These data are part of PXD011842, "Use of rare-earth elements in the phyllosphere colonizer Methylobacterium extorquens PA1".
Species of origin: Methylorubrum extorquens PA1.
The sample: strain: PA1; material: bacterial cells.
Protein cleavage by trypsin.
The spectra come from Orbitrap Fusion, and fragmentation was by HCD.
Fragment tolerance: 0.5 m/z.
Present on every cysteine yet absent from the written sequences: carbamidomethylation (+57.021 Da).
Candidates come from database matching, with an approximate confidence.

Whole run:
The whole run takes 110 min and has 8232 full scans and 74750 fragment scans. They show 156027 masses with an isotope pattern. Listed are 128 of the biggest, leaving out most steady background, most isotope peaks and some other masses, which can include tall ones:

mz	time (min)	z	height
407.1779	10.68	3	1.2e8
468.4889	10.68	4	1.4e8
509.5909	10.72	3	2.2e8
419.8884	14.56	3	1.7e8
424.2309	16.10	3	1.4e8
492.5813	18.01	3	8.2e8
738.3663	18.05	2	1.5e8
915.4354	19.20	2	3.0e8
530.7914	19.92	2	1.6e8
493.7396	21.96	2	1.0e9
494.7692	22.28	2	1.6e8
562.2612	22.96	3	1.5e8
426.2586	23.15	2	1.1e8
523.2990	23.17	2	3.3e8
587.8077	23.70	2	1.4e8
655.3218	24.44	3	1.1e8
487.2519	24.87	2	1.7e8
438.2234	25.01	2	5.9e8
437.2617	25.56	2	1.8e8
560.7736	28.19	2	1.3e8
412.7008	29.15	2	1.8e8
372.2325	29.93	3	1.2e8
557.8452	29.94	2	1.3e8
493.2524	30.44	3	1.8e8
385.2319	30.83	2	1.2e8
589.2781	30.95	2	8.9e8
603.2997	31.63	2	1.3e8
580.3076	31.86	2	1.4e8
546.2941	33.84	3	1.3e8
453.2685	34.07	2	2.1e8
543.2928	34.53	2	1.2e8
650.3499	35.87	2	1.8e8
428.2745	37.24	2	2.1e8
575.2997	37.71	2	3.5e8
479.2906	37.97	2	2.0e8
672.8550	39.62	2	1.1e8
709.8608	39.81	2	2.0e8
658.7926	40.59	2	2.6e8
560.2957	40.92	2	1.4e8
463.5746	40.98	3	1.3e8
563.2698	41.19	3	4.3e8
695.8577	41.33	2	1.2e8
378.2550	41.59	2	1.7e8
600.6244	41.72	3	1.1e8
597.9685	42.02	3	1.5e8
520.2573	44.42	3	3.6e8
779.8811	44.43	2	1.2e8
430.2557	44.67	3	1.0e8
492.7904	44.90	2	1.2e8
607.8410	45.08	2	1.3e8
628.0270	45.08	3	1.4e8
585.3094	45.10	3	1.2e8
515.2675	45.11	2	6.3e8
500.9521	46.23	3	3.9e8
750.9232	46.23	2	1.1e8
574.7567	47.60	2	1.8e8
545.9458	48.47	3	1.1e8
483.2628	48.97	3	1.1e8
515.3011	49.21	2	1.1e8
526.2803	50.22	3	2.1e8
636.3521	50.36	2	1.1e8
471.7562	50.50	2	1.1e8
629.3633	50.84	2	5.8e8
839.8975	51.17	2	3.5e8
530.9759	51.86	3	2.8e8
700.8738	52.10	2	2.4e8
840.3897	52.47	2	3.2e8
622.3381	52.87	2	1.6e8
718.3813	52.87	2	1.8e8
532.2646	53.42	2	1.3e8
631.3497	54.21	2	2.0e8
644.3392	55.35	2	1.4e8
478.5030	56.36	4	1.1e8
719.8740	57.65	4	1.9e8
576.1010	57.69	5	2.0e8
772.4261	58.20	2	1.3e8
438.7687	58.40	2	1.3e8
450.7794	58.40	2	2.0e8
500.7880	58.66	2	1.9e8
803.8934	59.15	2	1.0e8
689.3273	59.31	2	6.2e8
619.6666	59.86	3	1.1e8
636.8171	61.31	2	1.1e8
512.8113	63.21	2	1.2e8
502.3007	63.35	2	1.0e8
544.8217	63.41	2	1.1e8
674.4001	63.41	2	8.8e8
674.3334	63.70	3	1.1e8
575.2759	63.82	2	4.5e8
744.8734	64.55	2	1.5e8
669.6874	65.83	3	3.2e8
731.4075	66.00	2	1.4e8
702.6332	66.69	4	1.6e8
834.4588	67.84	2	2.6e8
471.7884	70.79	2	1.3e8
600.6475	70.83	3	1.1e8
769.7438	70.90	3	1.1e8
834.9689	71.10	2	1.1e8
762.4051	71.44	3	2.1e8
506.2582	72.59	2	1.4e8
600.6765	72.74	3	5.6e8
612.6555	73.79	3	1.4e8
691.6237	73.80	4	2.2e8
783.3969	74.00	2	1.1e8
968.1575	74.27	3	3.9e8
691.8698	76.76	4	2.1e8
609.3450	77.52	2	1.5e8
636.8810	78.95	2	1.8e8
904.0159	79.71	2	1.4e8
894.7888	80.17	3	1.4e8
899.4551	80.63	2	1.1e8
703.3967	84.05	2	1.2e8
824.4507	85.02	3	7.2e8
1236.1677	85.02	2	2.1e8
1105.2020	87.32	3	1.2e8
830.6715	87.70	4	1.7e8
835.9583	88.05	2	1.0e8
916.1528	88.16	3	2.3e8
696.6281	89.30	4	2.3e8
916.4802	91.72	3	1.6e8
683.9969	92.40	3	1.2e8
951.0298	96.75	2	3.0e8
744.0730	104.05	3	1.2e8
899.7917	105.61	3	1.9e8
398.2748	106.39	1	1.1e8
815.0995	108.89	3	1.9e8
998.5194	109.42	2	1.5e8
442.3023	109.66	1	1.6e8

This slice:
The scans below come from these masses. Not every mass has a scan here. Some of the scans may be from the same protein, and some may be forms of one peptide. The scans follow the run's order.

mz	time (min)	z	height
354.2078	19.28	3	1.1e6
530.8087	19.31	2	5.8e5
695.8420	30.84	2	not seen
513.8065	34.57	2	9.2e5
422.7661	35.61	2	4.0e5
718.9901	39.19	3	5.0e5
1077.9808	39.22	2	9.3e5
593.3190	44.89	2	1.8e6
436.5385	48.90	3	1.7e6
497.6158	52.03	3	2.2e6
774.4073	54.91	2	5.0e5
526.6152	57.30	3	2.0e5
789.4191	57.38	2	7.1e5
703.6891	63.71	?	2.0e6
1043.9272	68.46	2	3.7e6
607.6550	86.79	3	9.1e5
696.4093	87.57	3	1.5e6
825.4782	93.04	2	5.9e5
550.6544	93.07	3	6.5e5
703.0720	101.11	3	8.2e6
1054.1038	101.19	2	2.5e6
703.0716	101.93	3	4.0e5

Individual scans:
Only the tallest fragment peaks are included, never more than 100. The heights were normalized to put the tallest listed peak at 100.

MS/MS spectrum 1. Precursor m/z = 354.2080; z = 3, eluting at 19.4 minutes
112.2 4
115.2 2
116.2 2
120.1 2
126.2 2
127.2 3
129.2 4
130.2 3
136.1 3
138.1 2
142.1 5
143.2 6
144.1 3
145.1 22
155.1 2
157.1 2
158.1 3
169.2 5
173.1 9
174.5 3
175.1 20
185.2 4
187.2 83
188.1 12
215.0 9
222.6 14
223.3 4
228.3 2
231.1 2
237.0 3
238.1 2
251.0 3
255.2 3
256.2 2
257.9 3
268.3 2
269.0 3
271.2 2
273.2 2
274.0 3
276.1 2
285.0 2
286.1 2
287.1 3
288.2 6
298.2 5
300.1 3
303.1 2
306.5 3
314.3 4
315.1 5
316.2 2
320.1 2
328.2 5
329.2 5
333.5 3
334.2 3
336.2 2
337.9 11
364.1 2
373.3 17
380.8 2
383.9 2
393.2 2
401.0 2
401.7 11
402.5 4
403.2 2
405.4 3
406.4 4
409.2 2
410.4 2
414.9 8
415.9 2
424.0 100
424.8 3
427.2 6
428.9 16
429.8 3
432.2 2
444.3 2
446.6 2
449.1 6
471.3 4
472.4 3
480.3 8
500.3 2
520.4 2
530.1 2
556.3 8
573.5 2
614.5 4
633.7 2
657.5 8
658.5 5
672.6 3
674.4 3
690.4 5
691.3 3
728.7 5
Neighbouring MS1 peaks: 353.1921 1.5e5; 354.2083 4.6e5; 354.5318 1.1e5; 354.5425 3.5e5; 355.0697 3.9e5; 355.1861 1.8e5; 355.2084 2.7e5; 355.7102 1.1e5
Candidates:
#1 TLTATEIRR [99%]
Peaks accounted for:
- y1+, 175.1
- a2+, 187.2
- b2+, 215.0
- y3++, 222.6
- y5++, 337.9
- y6++, 373.3
- y7-H2O++, 414.9
- y7++, 424.0
- y8++, 480.3
- y4-NH3+, 556.3
- y4+, 573.5
- y5+, 674.4

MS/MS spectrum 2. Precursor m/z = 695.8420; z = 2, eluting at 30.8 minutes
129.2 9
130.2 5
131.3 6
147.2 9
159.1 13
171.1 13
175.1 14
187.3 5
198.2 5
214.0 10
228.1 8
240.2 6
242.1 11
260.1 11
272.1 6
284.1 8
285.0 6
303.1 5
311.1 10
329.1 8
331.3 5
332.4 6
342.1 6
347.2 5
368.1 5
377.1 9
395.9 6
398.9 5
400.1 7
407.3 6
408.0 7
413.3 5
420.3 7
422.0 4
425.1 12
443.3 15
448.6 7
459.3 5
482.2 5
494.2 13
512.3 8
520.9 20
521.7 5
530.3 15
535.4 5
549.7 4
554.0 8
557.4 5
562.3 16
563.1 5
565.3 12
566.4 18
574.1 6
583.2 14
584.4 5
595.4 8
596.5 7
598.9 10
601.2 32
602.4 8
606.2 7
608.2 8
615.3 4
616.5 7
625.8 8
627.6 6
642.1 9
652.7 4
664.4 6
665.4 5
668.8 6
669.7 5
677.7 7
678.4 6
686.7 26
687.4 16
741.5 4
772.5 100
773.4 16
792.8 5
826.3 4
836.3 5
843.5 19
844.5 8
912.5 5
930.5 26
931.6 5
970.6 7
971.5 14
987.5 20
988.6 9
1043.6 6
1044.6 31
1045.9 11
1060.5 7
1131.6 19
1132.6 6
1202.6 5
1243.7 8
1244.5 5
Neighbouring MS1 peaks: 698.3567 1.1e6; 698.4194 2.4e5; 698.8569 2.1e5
Candidates:
#1 TGTSGGSAPLGQAMR [99%]
Peaks accounted for:
- b2+, 159.1
- y1+, 175.1
- b3-H2O+, 242.1
- b3+, 260.1
- b4-H2O+, 329.1
- b4+, 347.2
- y3+, 377.1
- b6-H2O+, 443.3
- y10++, 494.2
- b7-H2O+, 530.3
- y5+, 562.3
- y12++, 566.4
- b8-H2O+, 601.2
- b8-H2O+ 13C, 602.4
- y7+, 772.5
- y7+ 13C, 773.4
- y8+, 843.5
- y8+ 13C, 844.5
- y9-H2O+, 912.5
- y9+, 930.5
- y9+ 13C, 931.6
- y10-NH3+, 970.6
- y10+, 987.5
- y10+ 13C, 988.6
- y11+, 1044.6
- y12+, 1131.6
- y12+ 13C, 1132.6

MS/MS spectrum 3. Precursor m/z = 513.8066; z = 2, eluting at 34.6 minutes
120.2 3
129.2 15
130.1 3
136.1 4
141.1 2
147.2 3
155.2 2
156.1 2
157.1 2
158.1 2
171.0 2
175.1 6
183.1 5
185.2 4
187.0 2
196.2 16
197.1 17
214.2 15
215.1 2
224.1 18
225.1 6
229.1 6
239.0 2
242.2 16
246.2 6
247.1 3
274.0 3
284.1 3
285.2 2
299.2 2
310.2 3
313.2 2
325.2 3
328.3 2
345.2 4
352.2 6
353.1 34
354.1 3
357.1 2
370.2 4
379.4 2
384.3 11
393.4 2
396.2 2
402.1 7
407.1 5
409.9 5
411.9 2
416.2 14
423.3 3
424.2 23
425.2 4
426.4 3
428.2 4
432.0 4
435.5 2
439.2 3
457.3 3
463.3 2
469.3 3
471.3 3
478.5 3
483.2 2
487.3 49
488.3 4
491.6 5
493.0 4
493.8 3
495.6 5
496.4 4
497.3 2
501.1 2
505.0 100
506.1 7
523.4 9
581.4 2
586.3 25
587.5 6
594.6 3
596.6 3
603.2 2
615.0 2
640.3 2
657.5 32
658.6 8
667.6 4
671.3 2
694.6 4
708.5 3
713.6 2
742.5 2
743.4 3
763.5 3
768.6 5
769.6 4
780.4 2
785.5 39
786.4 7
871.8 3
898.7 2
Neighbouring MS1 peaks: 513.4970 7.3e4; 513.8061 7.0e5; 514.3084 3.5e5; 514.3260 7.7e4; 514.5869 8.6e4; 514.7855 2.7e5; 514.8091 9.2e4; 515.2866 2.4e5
Candidates:
#1 QLQAVAAVAR [99%]
Peaks accounted for:
- y1-NH3+, 158.1
- y1+, 175.1
- a2+, 214.2
- b2-H2O+, 224.1
- y2-NH3+, 229.1
- b2+, 242.2
- y2+, 246.2
- y3+, 345.2
- b3-H2O+, 352.2
- b3-NH3+, 353.1
- b3-NH3+ 13C, 354.1
- b3+, 370.2
- y4+, 416.2
- b4-H2O+, 423.3
- b4-NH3+, 424.2
- b4-NH3+ 13C, 425.2
- y5+, 487.3
- y5+ 13C, 488.3
- precursor-H2O++, 505.0
- b5-NH3+, 523.4
- y6+, 586.3
- y6+ 13C, 587.5
- y7-NH3+, 640.3
- y7+, 657.5
- y7+ 13C, 658.6
- b8-H2O+, 763.5
- y8+, 785.5
- y8+ 13C, 786.4

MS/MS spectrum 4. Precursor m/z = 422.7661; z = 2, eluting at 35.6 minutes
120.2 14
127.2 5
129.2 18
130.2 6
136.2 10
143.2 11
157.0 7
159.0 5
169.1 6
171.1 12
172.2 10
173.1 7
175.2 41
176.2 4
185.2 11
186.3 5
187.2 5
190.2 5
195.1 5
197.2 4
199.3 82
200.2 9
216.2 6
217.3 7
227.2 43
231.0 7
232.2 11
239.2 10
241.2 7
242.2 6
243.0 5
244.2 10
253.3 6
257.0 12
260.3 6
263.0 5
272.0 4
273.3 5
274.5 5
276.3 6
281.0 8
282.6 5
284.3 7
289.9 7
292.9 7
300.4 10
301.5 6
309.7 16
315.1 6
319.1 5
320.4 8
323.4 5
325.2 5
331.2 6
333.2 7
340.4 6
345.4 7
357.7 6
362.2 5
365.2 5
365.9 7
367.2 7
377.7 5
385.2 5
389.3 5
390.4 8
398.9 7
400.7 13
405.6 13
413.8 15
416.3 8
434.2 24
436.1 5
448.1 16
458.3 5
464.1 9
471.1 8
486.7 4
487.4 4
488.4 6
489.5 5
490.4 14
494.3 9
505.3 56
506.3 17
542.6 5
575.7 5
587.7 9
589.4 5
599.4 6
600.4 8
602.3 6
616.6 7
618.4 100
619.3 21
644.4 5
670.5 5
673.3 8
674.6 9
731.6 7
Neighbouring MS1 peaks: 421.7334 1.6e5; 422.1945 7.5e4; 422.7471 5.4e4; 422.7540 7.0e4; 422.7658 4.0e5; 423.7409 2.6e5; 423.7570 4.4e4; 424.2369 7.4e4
Candidates:
#1 LILATGTR [60%]
#2 LLIATGTR [30%]
The I/L forms fit the peaks equally well.
Peaks accounted for, taking the likeliest candidate:
- y1+, 175.2
- a2+, 199.3
- b2+, 227.2
- y6++, 309.7
- y3+, 333.2
- b3+, 340.4
- precursor-H2O++, 413.8
- y4+, 434.2
- b5-H2O+, 494.3
- y5+, 505.3
- y5+ 13C, 506.3
- y6+, 618.4
- y6+ 13C, 619.3
- b7+, 670.5
- y7+, 731.6

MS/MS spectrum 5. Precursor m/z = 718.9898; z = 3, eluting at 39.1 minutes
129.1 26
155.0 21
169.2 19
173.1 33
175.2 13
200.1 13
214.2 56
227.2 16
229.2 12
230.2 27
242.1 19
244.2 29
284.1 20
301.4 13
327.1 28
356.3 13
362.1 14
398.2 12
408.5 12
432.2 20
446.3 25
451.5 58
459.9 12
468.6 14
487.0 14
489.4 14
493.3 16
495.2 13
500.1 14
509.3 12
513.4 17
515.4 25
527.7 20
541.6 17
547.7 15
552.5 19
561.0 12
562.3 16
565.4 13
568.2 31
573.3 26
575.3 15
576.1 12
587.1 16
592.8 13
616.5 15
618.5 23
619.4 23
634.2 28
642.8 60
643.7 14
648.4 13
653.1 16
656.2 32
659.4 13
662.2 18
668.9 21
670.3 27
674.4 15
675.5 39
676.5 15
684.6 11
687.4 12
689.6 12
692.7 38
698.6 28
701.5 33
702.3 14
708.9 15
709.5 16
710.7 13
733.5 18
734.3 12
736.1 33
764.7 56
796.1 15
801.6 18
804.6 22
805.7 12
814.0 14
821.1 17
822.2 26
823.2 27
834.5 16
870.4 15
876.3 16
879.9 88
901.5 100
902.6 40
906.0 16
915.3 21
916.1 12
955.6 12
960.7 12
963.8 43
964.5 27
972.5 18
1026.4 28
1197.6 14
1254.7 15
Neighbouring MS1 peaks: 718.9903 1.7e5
Candidates:
#1 (fo)-SGGPADDGSGPEKAPADGDLSAR [90%]
Peaks accounted for:
- b2+, 173.1
- y1+, 175.2
- y2-NH3+, 229.2
- b3+, 230.2
- b4+, 327.1
- b5+, 398.2
- y4+, 446.3
- y9++, 451.5
- y6+, 618.5
- y20+++, 642.8
- y14++, 692.7
- y7+, 733.5
- y15++, 736.1
- y16++, 764.7
- y8+, 804.6
- y8+ 13C, 805.7
- y17++, 822.2
- y18++, 879.9
- y9+, 901.5
- y9+ 13C, 902.6
- y19++, 915.3
- b21++ or y10-NH3+, 955.6
- y20++, 963.8
- y10+, 972.5
- b14+, 1254.7

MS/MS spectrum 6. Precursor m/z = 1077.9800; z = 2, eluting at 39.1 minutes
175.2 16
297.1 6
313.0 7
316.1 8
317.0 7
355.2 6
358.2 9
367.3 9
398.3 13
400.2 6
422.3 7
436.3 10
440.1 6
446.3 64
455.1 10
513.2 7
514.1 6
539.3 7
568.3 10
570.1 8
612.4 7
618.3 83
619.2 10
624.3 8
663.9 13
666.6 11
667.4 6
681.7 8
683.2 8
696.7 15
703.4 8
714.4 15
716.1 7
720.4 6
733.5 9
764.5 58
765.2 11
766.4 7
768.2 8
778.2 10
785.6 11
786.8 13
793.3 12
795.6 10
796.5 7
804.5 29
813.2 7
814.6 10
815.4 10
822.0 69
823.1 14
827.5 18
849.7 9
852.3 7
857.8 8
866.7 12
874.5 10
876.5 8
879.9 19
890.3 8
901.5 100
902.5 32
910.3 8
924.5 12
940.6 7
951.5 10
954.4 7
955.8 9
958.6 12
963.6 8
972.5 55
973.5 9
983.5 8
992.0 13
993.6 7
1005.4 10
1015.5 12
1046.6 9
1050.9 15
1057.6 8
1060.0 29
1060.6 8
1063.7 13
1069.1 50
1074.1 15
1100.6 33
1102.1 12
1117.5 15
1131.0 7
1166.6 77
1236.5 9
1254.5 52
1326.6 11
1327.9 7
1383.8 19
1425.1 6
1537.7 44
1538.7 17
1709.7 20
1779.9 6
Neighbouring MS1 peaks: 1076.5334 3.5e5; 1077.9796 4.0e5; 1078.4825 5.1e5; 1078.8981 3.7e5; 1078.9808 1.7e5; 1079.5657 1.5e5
Same neutral mass as scan 5, at another charge and at about the same time. Recurring here: that scan's y6+, y7+, y8+, y9+, y10+, y16++, y17++ and y20++.
Candidates:
#1 (fo)-SGGPADDGSGPEKAPADGDLSAR [85%]
Peaks accounted for:
- y1+, 175.2
- y3-NH3+, 316.1
- b5+, 398.3
- y4+, 446.3
- b6+, 513.2
- y6+, 618.3
- y6+ 13C, 619.2
- y13++, 663.9
- y7+, 733.5
- y16++, 764.5
- y8+, 804.5
- y17++, 822.0
- y9+, 901.5
- y9+ 13C, 902.5
- y20++, 963.6
- y10+, 972.5
- y10+ 13C, 973.5
- y21++, 992.0
- precursor-H2O++, 1069.1
- y11+, 1100.6
- b14-H2O+, 1236.5
- b14+, 1254.5
- y13+, 1326.6
- y14+, 1383.8
- b17+, 1537.7
- b17+ 13C, 1538.7
- b19+, 1709.7

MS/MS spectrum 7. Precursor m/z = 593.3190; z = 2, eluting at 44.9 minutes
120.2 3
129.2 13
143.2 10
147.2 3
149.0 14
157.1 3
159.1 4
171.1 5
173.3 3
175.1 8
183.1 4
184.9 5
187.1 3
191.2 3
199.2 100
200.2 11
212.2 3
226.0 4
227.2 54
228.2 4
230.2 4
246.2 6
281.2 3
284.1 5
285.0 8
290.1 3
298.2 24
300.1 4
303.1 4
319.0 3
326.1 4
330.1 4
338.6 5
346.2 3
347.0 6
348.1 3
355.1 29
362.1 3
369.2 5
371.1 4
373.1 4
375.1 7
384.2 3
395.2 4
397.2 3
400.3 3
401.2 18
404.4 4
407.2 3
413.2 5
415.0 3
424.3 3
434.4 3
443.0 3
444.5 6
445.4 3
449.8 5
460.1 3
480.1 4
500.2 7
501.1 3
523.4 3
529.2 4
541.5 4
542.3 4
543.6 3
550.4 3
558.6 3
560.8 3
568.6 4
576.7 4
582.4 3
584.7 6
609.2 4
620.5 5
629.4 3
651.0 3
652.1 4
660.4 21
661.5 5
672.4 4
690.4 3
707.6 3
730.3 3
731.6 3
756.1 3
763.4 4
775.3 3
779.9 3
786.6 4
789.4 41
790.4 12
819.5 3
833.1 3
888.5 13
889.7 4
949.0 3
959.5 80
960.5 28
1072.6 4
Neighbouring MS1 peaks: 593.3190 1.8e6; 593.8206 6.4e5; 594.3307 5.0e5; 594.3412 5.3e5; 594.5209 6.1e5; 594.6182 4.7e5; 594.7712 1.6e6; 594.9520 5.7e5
Candidates:
#1 IIAVECVPER [99%]
Peaks accounted for:
- y1-H2O+, 157.1
- y1+, 175.1
- a2+, 199.2
- b2+, 227.2
- b3+, 298.2
- y3-NH3+, 384.2
- b4+, 397.2
- y3+, 401.2
- y4+, 500.2
- y4+ 13C, 501.1
- y5+, 660.4
- y5+ 13C, 661.5
- y6+, 789.4
- y6+ 13C, 790.4
- y7+, 888.5
- y7+ 13C, 889.7
- y8+, 959.5
- y8+ 13C, 960.5
- y9+, 1072.6

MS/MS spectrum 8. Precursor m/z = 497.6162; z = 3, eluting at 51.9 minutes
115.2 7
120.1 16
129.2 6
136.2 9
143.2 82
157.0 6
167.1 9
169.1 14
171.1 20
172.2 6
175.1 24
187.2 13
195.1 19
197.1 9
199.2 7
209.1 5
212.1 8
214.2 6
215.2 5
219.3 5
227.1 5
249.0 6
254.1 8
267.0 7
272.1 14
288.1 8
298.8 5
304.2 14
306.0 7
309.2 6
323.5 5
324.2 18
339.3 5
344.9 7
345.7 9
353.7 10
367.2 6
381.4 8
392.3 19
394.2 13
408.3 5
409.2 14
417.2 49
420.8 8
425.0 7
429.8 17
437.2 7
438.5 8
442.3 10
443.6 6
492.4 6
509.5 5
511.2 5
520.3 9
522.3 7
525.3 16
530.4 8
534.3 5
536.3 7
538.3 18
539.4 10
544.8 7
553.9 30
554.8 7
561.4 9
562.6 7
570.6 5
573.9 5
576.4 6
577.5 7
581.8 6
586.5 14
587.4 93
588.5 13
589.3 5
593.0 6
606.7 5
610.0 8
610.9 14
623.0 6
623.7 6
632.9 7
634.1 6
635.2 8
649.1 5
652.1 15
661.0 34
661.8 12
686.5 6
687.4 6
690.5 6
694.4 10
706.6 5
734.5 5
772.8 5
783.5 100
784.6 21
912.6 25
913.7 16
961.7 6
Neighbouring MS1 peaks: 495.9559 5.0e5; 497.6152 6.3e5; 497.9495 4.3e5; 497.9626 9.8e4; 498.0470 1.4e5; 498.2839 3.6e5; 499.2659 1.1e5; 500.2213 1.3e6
Candidates:
#1 GLTIGHEPVGIIER [65%]
#2 GLTIGHEPVGLIER [35%]
The I/L forms fit the peaks equally well.
Peaks accounted for, taking the likeliest candidate:
- a2+, 143.2
- b2+, 171.1
- y1+, 175.1
- b3+, 272.1
- y2+, 304.2
- b7-H2O++, 345.7
- b4-H2O+, 367.2
- y7++, 392.3
- b8-H2O++, 394.2
- y3+, 417.2
- b5+, 442.3
- y9++, 525.3
- y4+, 530.4
- y10++, 553.9
- b6-H2O+, 561.4
- y5+, 587.4
- y5+ 13C, 588.5
- y12++, 661.0
- y6+, 686.5
- y7+, 783.5
- y7+ 13C, 784.6
- y8+, 912.6
- y8+ 13C, 913.7
- b10+, 961.7

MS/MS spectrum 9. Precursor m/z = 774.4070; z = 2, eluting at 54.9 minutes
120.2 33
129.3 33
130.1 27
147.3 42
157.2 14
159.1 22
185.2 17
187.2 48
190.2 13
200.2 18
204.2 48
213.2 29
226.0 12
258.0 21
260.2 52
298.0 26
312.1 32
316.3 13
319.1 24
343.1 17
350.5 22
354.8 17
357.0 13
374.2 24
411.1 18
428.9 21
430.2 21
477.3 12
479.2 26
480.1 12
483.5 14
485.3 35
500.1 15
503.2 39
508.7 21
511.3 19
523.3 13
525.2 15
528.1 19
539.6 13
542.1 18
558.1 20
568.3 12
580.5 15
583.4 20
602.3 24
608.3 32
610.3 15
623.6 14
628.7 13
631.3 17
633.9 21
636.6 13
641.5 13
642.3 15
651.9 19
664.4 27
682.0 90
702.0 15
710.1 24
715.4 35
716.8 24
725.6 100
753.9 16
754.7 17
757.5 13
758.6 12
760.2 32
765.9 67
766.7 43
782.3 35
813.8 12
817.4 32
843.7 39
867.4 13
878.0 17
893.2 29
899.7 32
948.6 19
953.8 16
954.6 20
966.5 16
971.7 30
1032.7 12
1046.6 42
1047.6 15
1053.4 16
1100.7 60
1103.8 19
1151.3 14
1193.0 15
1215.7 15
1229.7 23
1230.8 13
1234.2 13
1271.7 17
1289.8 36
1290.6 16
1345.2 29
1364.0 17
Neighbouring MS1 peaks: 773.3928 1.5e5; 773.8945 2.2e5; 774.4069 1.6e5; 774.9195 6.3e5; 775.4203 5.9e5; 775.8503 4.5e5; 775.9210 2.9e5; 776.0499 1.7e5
Candidates:
#1 SIRPEGLISFEDGK [95%]
Peaks accounted for:
- imm(F), 120.2
- y1-H2O+, 129.3
- y1+, 147.3
- y2+, 204.2
- y3+, 319.1
- y4-H2O+, 430.2
- y9++, 483.5
- b5+, 583.4
- precursor-H2O++, 765.9
- b9+, 953.8
- b10+, 1100.7
- b11+, 1229.7
- b11+ 13C, 1230.8

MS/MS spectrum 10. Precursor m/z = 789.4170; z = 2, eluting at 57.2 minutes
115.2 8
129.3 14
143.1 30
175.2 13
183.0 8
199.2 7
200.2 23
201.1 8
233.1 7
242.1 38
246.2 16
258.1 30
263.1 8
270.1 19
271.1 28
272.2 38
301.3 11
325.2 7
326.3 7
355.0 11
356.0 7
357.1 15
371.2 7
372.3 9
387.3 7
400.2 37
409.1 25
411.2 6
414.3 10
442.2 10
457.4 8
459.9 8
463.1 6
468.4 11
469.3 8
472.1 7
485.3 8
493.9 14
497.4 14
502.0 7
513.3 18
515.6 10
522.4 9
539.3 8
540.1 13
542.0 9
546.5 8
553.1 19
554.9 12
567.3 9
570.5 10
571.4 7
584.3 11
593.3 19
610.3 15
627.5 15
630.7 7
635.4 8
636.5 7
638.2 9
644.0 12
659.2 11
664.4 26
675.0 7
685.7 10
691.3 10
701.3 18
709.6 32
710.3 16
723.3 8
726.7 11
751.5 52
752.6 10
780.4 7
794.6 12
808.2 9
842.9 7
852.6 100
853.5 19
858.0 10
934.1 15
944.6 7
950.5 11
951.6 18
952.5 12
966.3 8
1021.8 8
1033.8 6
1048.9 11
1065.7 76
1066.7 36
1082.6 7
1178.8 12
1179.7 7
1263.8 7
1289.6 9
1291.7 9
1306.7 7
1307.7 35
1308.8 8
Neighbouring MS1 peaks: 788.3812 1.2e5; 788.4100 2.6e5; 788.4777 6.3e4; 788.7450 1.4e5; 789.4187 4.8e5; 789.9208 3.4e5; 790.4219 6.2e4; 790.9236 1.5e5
Candidates:
#1 AAQELNVTSAALYAR [99%]
Peaks accounted for:
- a2+, 115.2
- b2+, 143.1
- y1+, 175.2
- y2+, 246.2
- b3+, 271.1
- b4+, 400.2
- y3+, 409.1
- a5+, 485.3
- b5+, 513.3
- y4+, 522.4
- y5+, 593.3
- b6-NH3+, 610.3
- b6+, 627.5
- y6+, 664.4
- y13-H2O++, 709.6
- y7+, 751.5
- y7+ 13C, 752.6
- precursor-H2O++, 780.4
- y8+, 852.6
- y8+ 13C, 853.5
- y9+, 951.6
- y9+ 13C, 952.5
- y10+, 1065.7
- y10+ 13C, 1066.7
- y11+, 1178.8
- y11+ 13C, 1179.7
- y12+, 1307.7
- y12+ 13C, 1308.8

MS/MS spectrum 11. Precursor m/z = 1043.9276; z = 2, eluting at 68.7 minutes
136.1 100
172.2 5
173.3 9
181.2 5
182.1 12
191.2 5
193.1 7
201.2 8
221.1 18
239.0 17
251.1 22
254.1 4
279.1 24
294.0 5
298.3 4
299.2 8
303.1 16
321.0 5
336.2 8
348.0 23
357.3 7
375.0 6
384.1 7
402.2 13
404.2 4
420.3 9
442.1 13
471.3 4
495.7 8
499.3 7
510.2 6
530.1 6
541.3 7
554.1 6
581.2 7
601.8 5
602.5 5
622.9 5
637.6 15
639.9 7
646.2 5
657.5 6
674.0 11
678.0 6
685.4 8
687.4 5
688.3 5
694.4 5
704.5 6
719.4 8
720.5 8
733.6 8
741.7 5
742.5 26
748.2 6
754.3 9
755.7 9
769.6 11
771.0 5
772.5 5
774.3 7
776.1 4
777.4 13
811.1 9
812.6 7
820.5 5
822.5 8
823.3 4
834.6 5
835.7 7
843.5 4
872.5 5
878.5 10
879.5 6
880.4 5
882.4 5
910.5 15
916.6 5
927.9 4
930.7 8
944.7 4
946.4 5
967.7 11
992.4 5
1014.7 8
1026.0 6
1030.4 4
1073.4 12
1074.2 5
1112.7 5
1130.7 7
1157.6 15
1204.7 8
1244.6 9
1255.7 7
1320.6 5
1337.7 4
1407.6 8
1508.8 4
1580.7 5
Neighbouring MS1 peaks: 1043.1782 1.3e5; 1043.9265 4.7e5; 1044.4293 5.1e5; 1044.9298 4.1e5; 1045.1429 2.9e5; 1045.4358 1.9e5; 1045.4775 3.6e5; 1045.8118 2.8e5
Candidates:
#1 DSYYGRPAYGGGYYDYGY [99%]
Peaks accounted for:
- imm(Y), 136.1
- y1+, 182.1
- y2-H2O+, 221.1
- y2+, 239.0
- b3-H2O+, 348.0
- y3-H2O+, 384.1
- y3+, 402.2
- b6+, 742.5
- b7-NH3+, 822.5
- b8+, 910.5
- b9+, 1073.4
- b9+ 13C, 1074.2
- b10-H2O+, 1112.7
- b10+, 1130.7
- b12+, 1244.6
- b13+, 1407.6

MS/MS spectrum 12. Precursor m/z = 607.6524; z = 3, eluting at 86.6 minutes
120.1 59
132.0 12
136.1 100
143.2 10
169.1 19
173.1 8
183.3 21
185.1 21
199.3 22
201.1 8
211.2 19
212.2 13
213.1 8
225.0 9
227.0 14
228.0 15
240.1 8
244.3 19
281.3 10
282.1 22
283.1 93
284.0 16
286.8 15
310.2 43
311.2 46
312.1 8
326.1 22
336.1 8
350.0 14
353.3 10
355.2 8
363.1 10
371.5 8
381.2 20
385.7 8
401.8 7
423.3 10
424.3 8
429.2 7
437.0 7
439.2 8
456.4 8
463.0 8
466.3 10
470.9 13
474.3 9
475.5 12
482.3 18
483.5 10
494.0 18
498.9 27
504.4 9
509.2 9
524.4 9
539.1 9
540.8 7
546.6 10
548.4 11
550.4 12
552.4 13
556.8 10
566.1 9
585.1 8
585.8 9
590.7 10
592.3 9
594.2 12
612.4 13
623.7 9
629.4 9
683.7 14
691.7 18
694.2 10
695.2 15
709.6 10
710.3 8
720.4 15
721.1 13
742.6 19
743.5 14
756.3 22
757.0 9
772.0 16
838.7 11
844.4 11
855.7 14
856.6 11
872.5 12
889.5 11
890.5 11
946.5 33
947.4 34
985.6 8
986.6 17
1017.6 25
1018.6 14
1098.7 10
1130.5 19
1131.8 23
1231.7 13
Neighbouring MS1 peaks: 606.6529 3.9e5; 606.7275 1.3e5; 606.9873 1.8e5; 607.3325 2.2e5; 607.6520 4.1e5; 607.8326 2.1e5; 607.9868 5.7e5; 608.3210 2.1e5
Candidates:
#1 YFAPLVIAGFMETHPK [99%]
Peaks accounted for:
- imm(F), 120.1
- imm(Y), 136.1
- y2+, 244.3
- a2+, 283.1
- b2+, 311.2
- y3+, 381.2
- y4+, 482.3
- y10++, 566.1
- b5+, 592.3
- y6+, 742.6
- y14++, 756.3
- y7-NH3+, 872.5
- y7+, 889.5
- y8+, 946.5
- y9+, 1017.6
- y9+ 13C, 1018.6
- y10+, 1130.5

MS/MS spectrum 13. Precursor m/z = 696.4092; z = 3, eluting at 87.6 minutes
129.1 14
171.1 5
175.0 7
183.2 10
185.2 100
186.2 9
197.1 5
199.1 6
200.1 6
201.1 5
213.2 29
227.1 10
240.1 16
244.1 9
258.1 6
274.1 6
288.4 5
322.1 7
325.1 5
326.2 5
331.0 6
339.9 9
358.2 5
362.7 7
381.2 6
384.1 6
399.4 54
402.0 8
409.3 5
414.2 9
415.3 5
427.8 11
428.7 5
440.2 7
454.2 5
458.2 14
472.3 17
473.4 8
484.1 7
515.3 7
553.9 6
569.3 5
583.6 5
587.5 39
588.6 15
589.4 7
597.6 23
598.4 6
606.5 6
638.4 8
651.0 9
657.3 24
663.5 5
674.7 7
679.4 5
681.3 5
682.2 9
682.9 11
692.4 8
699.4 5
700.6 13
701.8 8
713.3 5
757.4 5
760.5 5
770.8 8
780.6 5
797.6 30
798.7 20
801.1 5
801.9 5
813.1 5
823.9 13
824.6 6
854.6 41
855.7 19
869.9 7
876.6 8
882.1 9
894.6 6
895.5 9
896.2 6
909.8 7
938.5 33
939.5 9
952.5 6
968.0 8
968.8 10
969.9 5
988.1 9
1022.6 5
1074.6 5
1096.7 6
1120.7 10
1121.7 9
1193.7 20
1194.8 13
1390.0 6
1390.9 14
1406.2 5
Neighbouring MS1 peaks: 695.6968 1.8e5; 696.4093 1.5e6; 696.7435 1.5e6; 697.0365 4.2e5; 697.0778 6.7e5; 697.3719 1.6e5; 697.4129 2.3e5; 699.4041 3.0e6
Candidates:
#1 IVLDEKPVPEIGPLDALIR [99%]
Peaks accounted for:
- a2+, 185.2
- b2+, 213.2
- y2+, 288.4
- y7++, 399.4
- y8++, 427.8
- y4+, 472.3
- y5+, 587.5
- y5+ 13C, 588.6
- y11++, 597.6
- y6+, 700.6
- y7-NH3+, 780.6
- y7+, 797.6
- y7+ 13C, 798.7
- y15++, 823.9
- y8+, 854.6
- y8+ 13C, 855.7
- b8-H2O+, 876.6
- b8+, 894.6
- y17++, 938.5
- y18++, 988.1
- y10+, 1096.7
- b10+, 1120.7
- b10+ 13C, 1121.7
- y11+, 1193.7
- y11+ 13C, 1194.8
- y13+, 1390.0

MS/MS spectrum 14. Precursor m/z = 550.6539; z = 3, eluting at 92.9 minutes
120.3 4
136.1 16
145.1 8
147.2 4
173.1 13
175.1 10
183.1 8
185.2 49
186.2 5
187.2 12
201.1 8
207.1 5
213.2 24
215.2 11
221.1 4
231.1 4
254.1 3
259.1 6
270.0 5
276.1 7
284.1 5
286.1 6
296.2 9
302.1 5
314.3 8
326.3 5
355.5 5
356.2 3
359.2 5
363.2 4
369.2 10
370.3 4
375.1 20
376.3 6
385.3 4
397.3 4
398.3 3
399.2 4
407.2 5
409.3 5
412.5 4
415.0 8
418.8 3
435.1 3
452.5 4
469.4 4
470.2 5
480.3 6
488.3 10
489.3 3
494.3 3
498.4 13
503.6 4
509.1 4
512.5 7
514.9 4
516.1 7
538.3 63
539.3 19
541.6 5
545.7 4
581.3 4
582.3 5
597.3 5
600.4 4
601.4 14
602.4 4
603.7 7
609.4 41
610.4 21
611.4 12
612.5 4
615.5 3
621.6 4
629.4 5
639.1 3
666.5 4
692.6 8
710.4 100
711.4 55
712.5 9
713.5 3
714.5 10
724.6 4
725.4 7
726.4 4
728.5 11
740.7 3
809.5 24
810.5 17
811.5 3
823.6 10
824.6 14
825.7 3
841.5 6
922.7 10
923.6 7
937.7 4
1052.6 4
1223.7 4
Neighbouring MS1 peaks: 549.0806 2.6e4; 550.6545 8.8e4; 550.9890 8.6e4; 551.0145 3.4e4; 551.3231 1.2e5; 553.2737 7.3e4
Candidates:
#1 LVTLATEIVTAYVTR [99%]
Peaks accounted for:
- imm(Y), 136.1
- y1+, 175.1
- a2+, 185.2
- b2+, 213.2
- y2+, 276.1
- b3-H2O+, 296.2
- b3+, 314.3
- y3+, 375.1
- y3+ 13C, 376.3
- b4-H2O+, 409.3
- b5-H2O+, 480.3
- b5+, 498.4
- y4+, 538.3
- y4+ 13C, 539.3
- y5+, 609.4
- y5+ 13C, 610.4
- y6+, 710.4
- y6+ 13C, 711.4
- b7+, 728.5
- y7+, 809.5
- b8-H2O+, 823.6
- b8+, 841.5
- y8+, 922.7
- y8+ 13C, 923.6
- y11+, 1223.7

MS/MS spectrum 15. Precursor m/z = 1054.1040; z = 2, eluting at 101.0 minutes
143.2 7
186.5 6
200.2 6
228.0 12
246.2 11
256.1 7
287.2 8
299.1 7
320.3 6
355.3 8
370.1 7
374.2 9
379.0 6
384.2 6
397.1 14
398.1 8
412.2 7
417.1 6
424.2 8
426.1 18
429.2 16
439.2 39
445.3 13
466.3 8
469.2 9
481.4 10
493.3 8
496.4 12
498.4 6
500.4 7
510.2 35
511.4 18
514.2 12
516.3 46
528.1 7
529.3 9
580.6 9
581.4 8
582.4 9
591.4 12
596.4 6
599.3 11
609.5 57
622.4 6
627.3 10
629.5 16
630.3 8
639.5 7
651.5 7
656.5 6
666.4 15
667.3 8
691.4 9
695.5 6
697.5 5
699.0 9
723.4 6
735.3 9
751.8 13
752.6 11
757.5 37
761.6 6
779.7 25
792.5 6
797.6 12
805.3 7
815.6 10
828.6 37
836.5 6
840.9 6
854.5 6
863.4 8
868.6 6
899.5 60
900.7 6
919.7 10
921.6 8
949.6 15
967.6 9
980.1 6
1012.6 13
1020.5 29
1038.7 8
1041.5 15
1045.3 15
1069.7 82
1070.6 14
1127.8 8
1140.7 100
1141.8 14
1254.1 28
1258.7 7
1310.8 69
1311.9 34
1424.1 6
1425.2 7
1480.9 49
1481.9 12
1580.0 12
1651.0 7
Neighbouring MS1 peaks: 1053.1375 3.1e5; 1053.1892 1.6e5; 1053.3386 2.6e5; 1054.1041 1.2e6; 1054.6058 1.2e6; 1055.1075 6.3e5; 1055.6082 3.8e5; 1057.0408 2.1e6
Candidates:
#1 GIGTGAAVGLGIAGLAAGAIAAGAAR [99%]
Peaks accounted for:
- a2+, 143.2
- a3+, 200.2
- y2+, 246.2
- y4+, 374.2
- b6-H2O+, 439.2
- y5+, 445.3
- y6-H2O+, 498.4
- a7+, 500.4
- b7-H2O+, 510.2
- y6+, 516.3
- b8-H2O+, 609.5
- b8+, 627.3
- y7+, 629.5
- a9+, 656.5
- b9-H2O+, 666.4
- b9-H2O+ 13C, 667.3
- y9+, 757.5
- b10+, 797.6
- y10+, 828.6
- b11-H2O+, 836.5
- b11+, 854.5
- y11+, 899.5
- y11+ 13C, 900.7
- b12-H2O+, 949.6
- b12+, 967.6
- y12+, 1012.6
- b13+, 1038.7
- precursor-H2O++, 1045.3
- y13+, 1069.7
- y13+ 13C, 1070.6
- y14+, 1140.7
- y14+ 13C, 1141.8
- y16+, 1310.8
- y16+ 13C, 1311.9
- y18+, 1480.9
- y18+ 13C, 1481.9
- y19+, 1580.0
- y20+, 1651.0

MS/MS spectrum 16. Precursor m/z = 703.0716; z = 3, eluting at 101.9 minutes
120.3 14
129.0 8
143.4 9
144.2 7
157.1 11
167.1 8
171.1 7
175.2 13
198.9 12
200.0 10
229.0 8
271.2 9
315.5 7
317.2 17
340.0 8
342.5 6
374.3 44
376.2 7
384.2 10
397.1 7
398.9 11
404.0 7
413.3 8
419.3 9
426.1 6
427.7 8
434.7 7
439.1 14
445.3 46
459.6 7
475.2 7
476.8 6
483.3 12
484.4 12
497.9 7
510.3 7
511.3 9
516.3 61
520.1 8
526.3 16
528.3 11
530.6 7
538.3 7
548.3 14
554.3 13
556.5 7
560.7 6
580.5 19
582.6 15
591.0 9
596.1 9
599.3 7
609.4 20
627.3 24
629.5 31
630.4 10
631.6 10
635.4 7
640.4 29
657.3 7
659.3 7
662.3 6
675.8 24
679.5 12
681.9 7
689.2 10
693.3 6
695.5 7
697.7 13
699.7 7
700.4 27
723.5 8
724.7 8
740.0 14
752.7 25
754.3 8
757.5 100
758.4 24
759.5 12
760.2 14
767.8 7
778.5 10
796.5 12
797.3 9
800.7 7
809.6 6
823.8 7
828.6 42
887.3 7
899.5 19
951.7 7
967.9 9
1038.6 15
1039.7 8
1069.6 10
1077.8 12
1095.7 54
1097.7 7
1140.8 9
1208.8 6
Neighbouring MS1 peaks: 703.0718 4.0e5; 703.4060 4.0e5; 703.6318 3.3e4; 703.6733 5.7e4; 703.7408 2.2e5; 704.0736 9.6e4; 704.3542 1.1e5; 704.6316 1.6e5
Same neutral mass as scan 15, at another charge. Shared peaks include that scan's y5+, y6+, y7+, y9+, y10+, y11+, y13+ and y14+.
Candidates:
#1 GIGTGAAVGLGIAGLAAGAIAAGAAR [99%]
Peaks accounted for:
- b2+, 171.1
- y1+, 175.2
- y3+, 317.2
- y4+, 374.3
- y5+, 445.3
- b7-H2O+, 510.3
- y6+, 516.3
- b7+, 528.3
- b14++, 548.3
- b15-H2O++, 596.1
- b8-H2O+, 609.4
- b8+ or y15++, 627.3
- y7+, 629.5
- y7+ 13C, 630.4
- b16++, 640.4
- b17++, 675.8
- b18-H2O++, 695.5
- y8+, 700.4
- b19++, 740.0
- y9+, 757.5
- y9+ 13C, 758.4
- b20++, 796.5
- y10+, 828.6
- y11+, 899.5
- b13+, 1038.6
- b13+ 13C, 1039.7
- y13+, 1069.6
- b14+, 1095.7
- y14+, 1140.8
- b15+, 1208.8

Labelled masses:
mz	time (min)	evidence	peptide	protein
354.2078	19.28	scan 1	TLTATEIRR	MucR family transcriptional regulator (A0AAX3WF34)
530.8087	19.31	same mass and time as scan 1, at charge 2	TLTATEIRR	MucR family transcriptional regulator (A0AAX3WF34)
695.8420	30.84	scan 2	TGTSGGSAPLGQAMR	ATP synthase protein I (A0AAX3WAM7)
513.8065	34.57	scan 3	QLQAVAAVAR	HTH-type transcriptional regulator CbbR (A0A2N9AWX1)
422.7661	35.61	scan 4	LILATGTR (I or L uncertain)	HTH-type transcriptional regulator CbbR (A0A2N9AWX1)
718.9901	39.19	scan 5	(fo)-SGGPADDGSGPEKAPADGDLSAR	ATP synthase protein I (A0AAX3WAM7)
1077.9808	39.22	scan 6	(fo)-SGGPADDGSGPEKAPADGDLSAR	ATP synthase protein I (A0AAX3WAM7)
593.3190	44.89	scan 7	IIAVECVPER	NAD(P)-dependent alcohol dehydrogenase (A0AAX3WB77)
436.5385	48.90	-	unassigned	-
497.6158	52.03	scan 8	GLTIGHEPVGIIER (I or L uncertain)	NAD(P)-dependent alcohol dehydrogenase (A0AAX3WB77)
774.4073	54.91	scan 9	SIRPEGLISFEDGK	MucR family transcriptional regulator (A0AAX3WF34)
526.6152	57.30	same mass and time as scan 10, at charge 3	AAQELNVTSAALYAR	HTH-type transcriptional regulator CbbR (A0A2N9AWX1)
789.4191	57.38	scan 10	AAQELNVTSAALYAR	HTH-type transcriptional regulator CbbR (A0A2N9AWX1)
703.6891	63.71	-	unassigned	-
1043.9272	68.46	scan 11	DSYYGRPAYGGGYYDYGY	Transmembrane protein (A0A1S1P9T5)
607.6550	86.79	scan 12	YFAPLVIAGFMETHPK	HTH-type transcriptional regulator CbbR (A0A2N9AWX1)
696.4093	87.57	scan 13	IVLDEKPVPEIGPLDALIR	NAD(P)-dependent alcohol dehydrogenase (A0AAX3WB77)
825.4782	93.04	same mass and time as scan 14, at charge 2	LVTLATEIVTAYVTR	MucR family transcriptional regulator (A0AAX3WF34)
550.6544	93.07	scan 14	LVTLATEIVTAYVTR	MucR family transcriptional regulator (A0AAX3WF34)
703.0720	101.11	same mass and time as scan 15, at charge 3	GIGTGAAVGLGIAGLAAGAIAAGAAR	Transmembrane protein (A0A1S1P9T5)
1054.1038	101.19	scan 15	GIGTGAAVGLGIAGLAAGAIAAGAAR	Transmembrane protein (A0A1S1P9T5)
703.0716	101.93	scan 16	GIGTGAAVGLGIAGLAAGAIAAGAAR	Transmembrane protein (A0A1S1P9T5)

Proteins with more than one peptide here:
- Scans 1, 9 and 14: 3 peptides of MucR family transcriptional regulator (KEC54_00640, A0AAX3WF34, Methylorubrum extorquens). These scans cover residues 11-25 and 60-82 of its 186 residues.
- Scans 2, 5 and 6: 2 peptides of ATP synthase protein I (KEC54_17565, A0AAX3WAM7, Methylorubrum extorquens). These scans cover residues 2-24 and 47-61 of its 122 residues.
- Scans 3, 4, 10 and 12: 4 peptides of HTH-type transcriptional regulator CbbR (TK0001_5212, A0A2N9AWX1, Methylorubrum extorquens). These scans cover residues 8-17, 24-38, 106-121 and 436-443 of its 463 residues.
- Scans 7, 8 and 13: 3 peptides of NAD(P)-dependent alcohol dehydrogenase (KEC54_19310, A0AAX3WB77, Methylorubrum extorquens). These scans cover residues 31-49, 72-85 and 219-228 of its 373 residues.
- Scans 11, 15 and 16: 2 peptides of Transmembrane protein (BK022_02320, A0A1S1P9T5, Methylorubrum extorquens). These scans cover residues 55-80 and 86-103 of its 103 residues.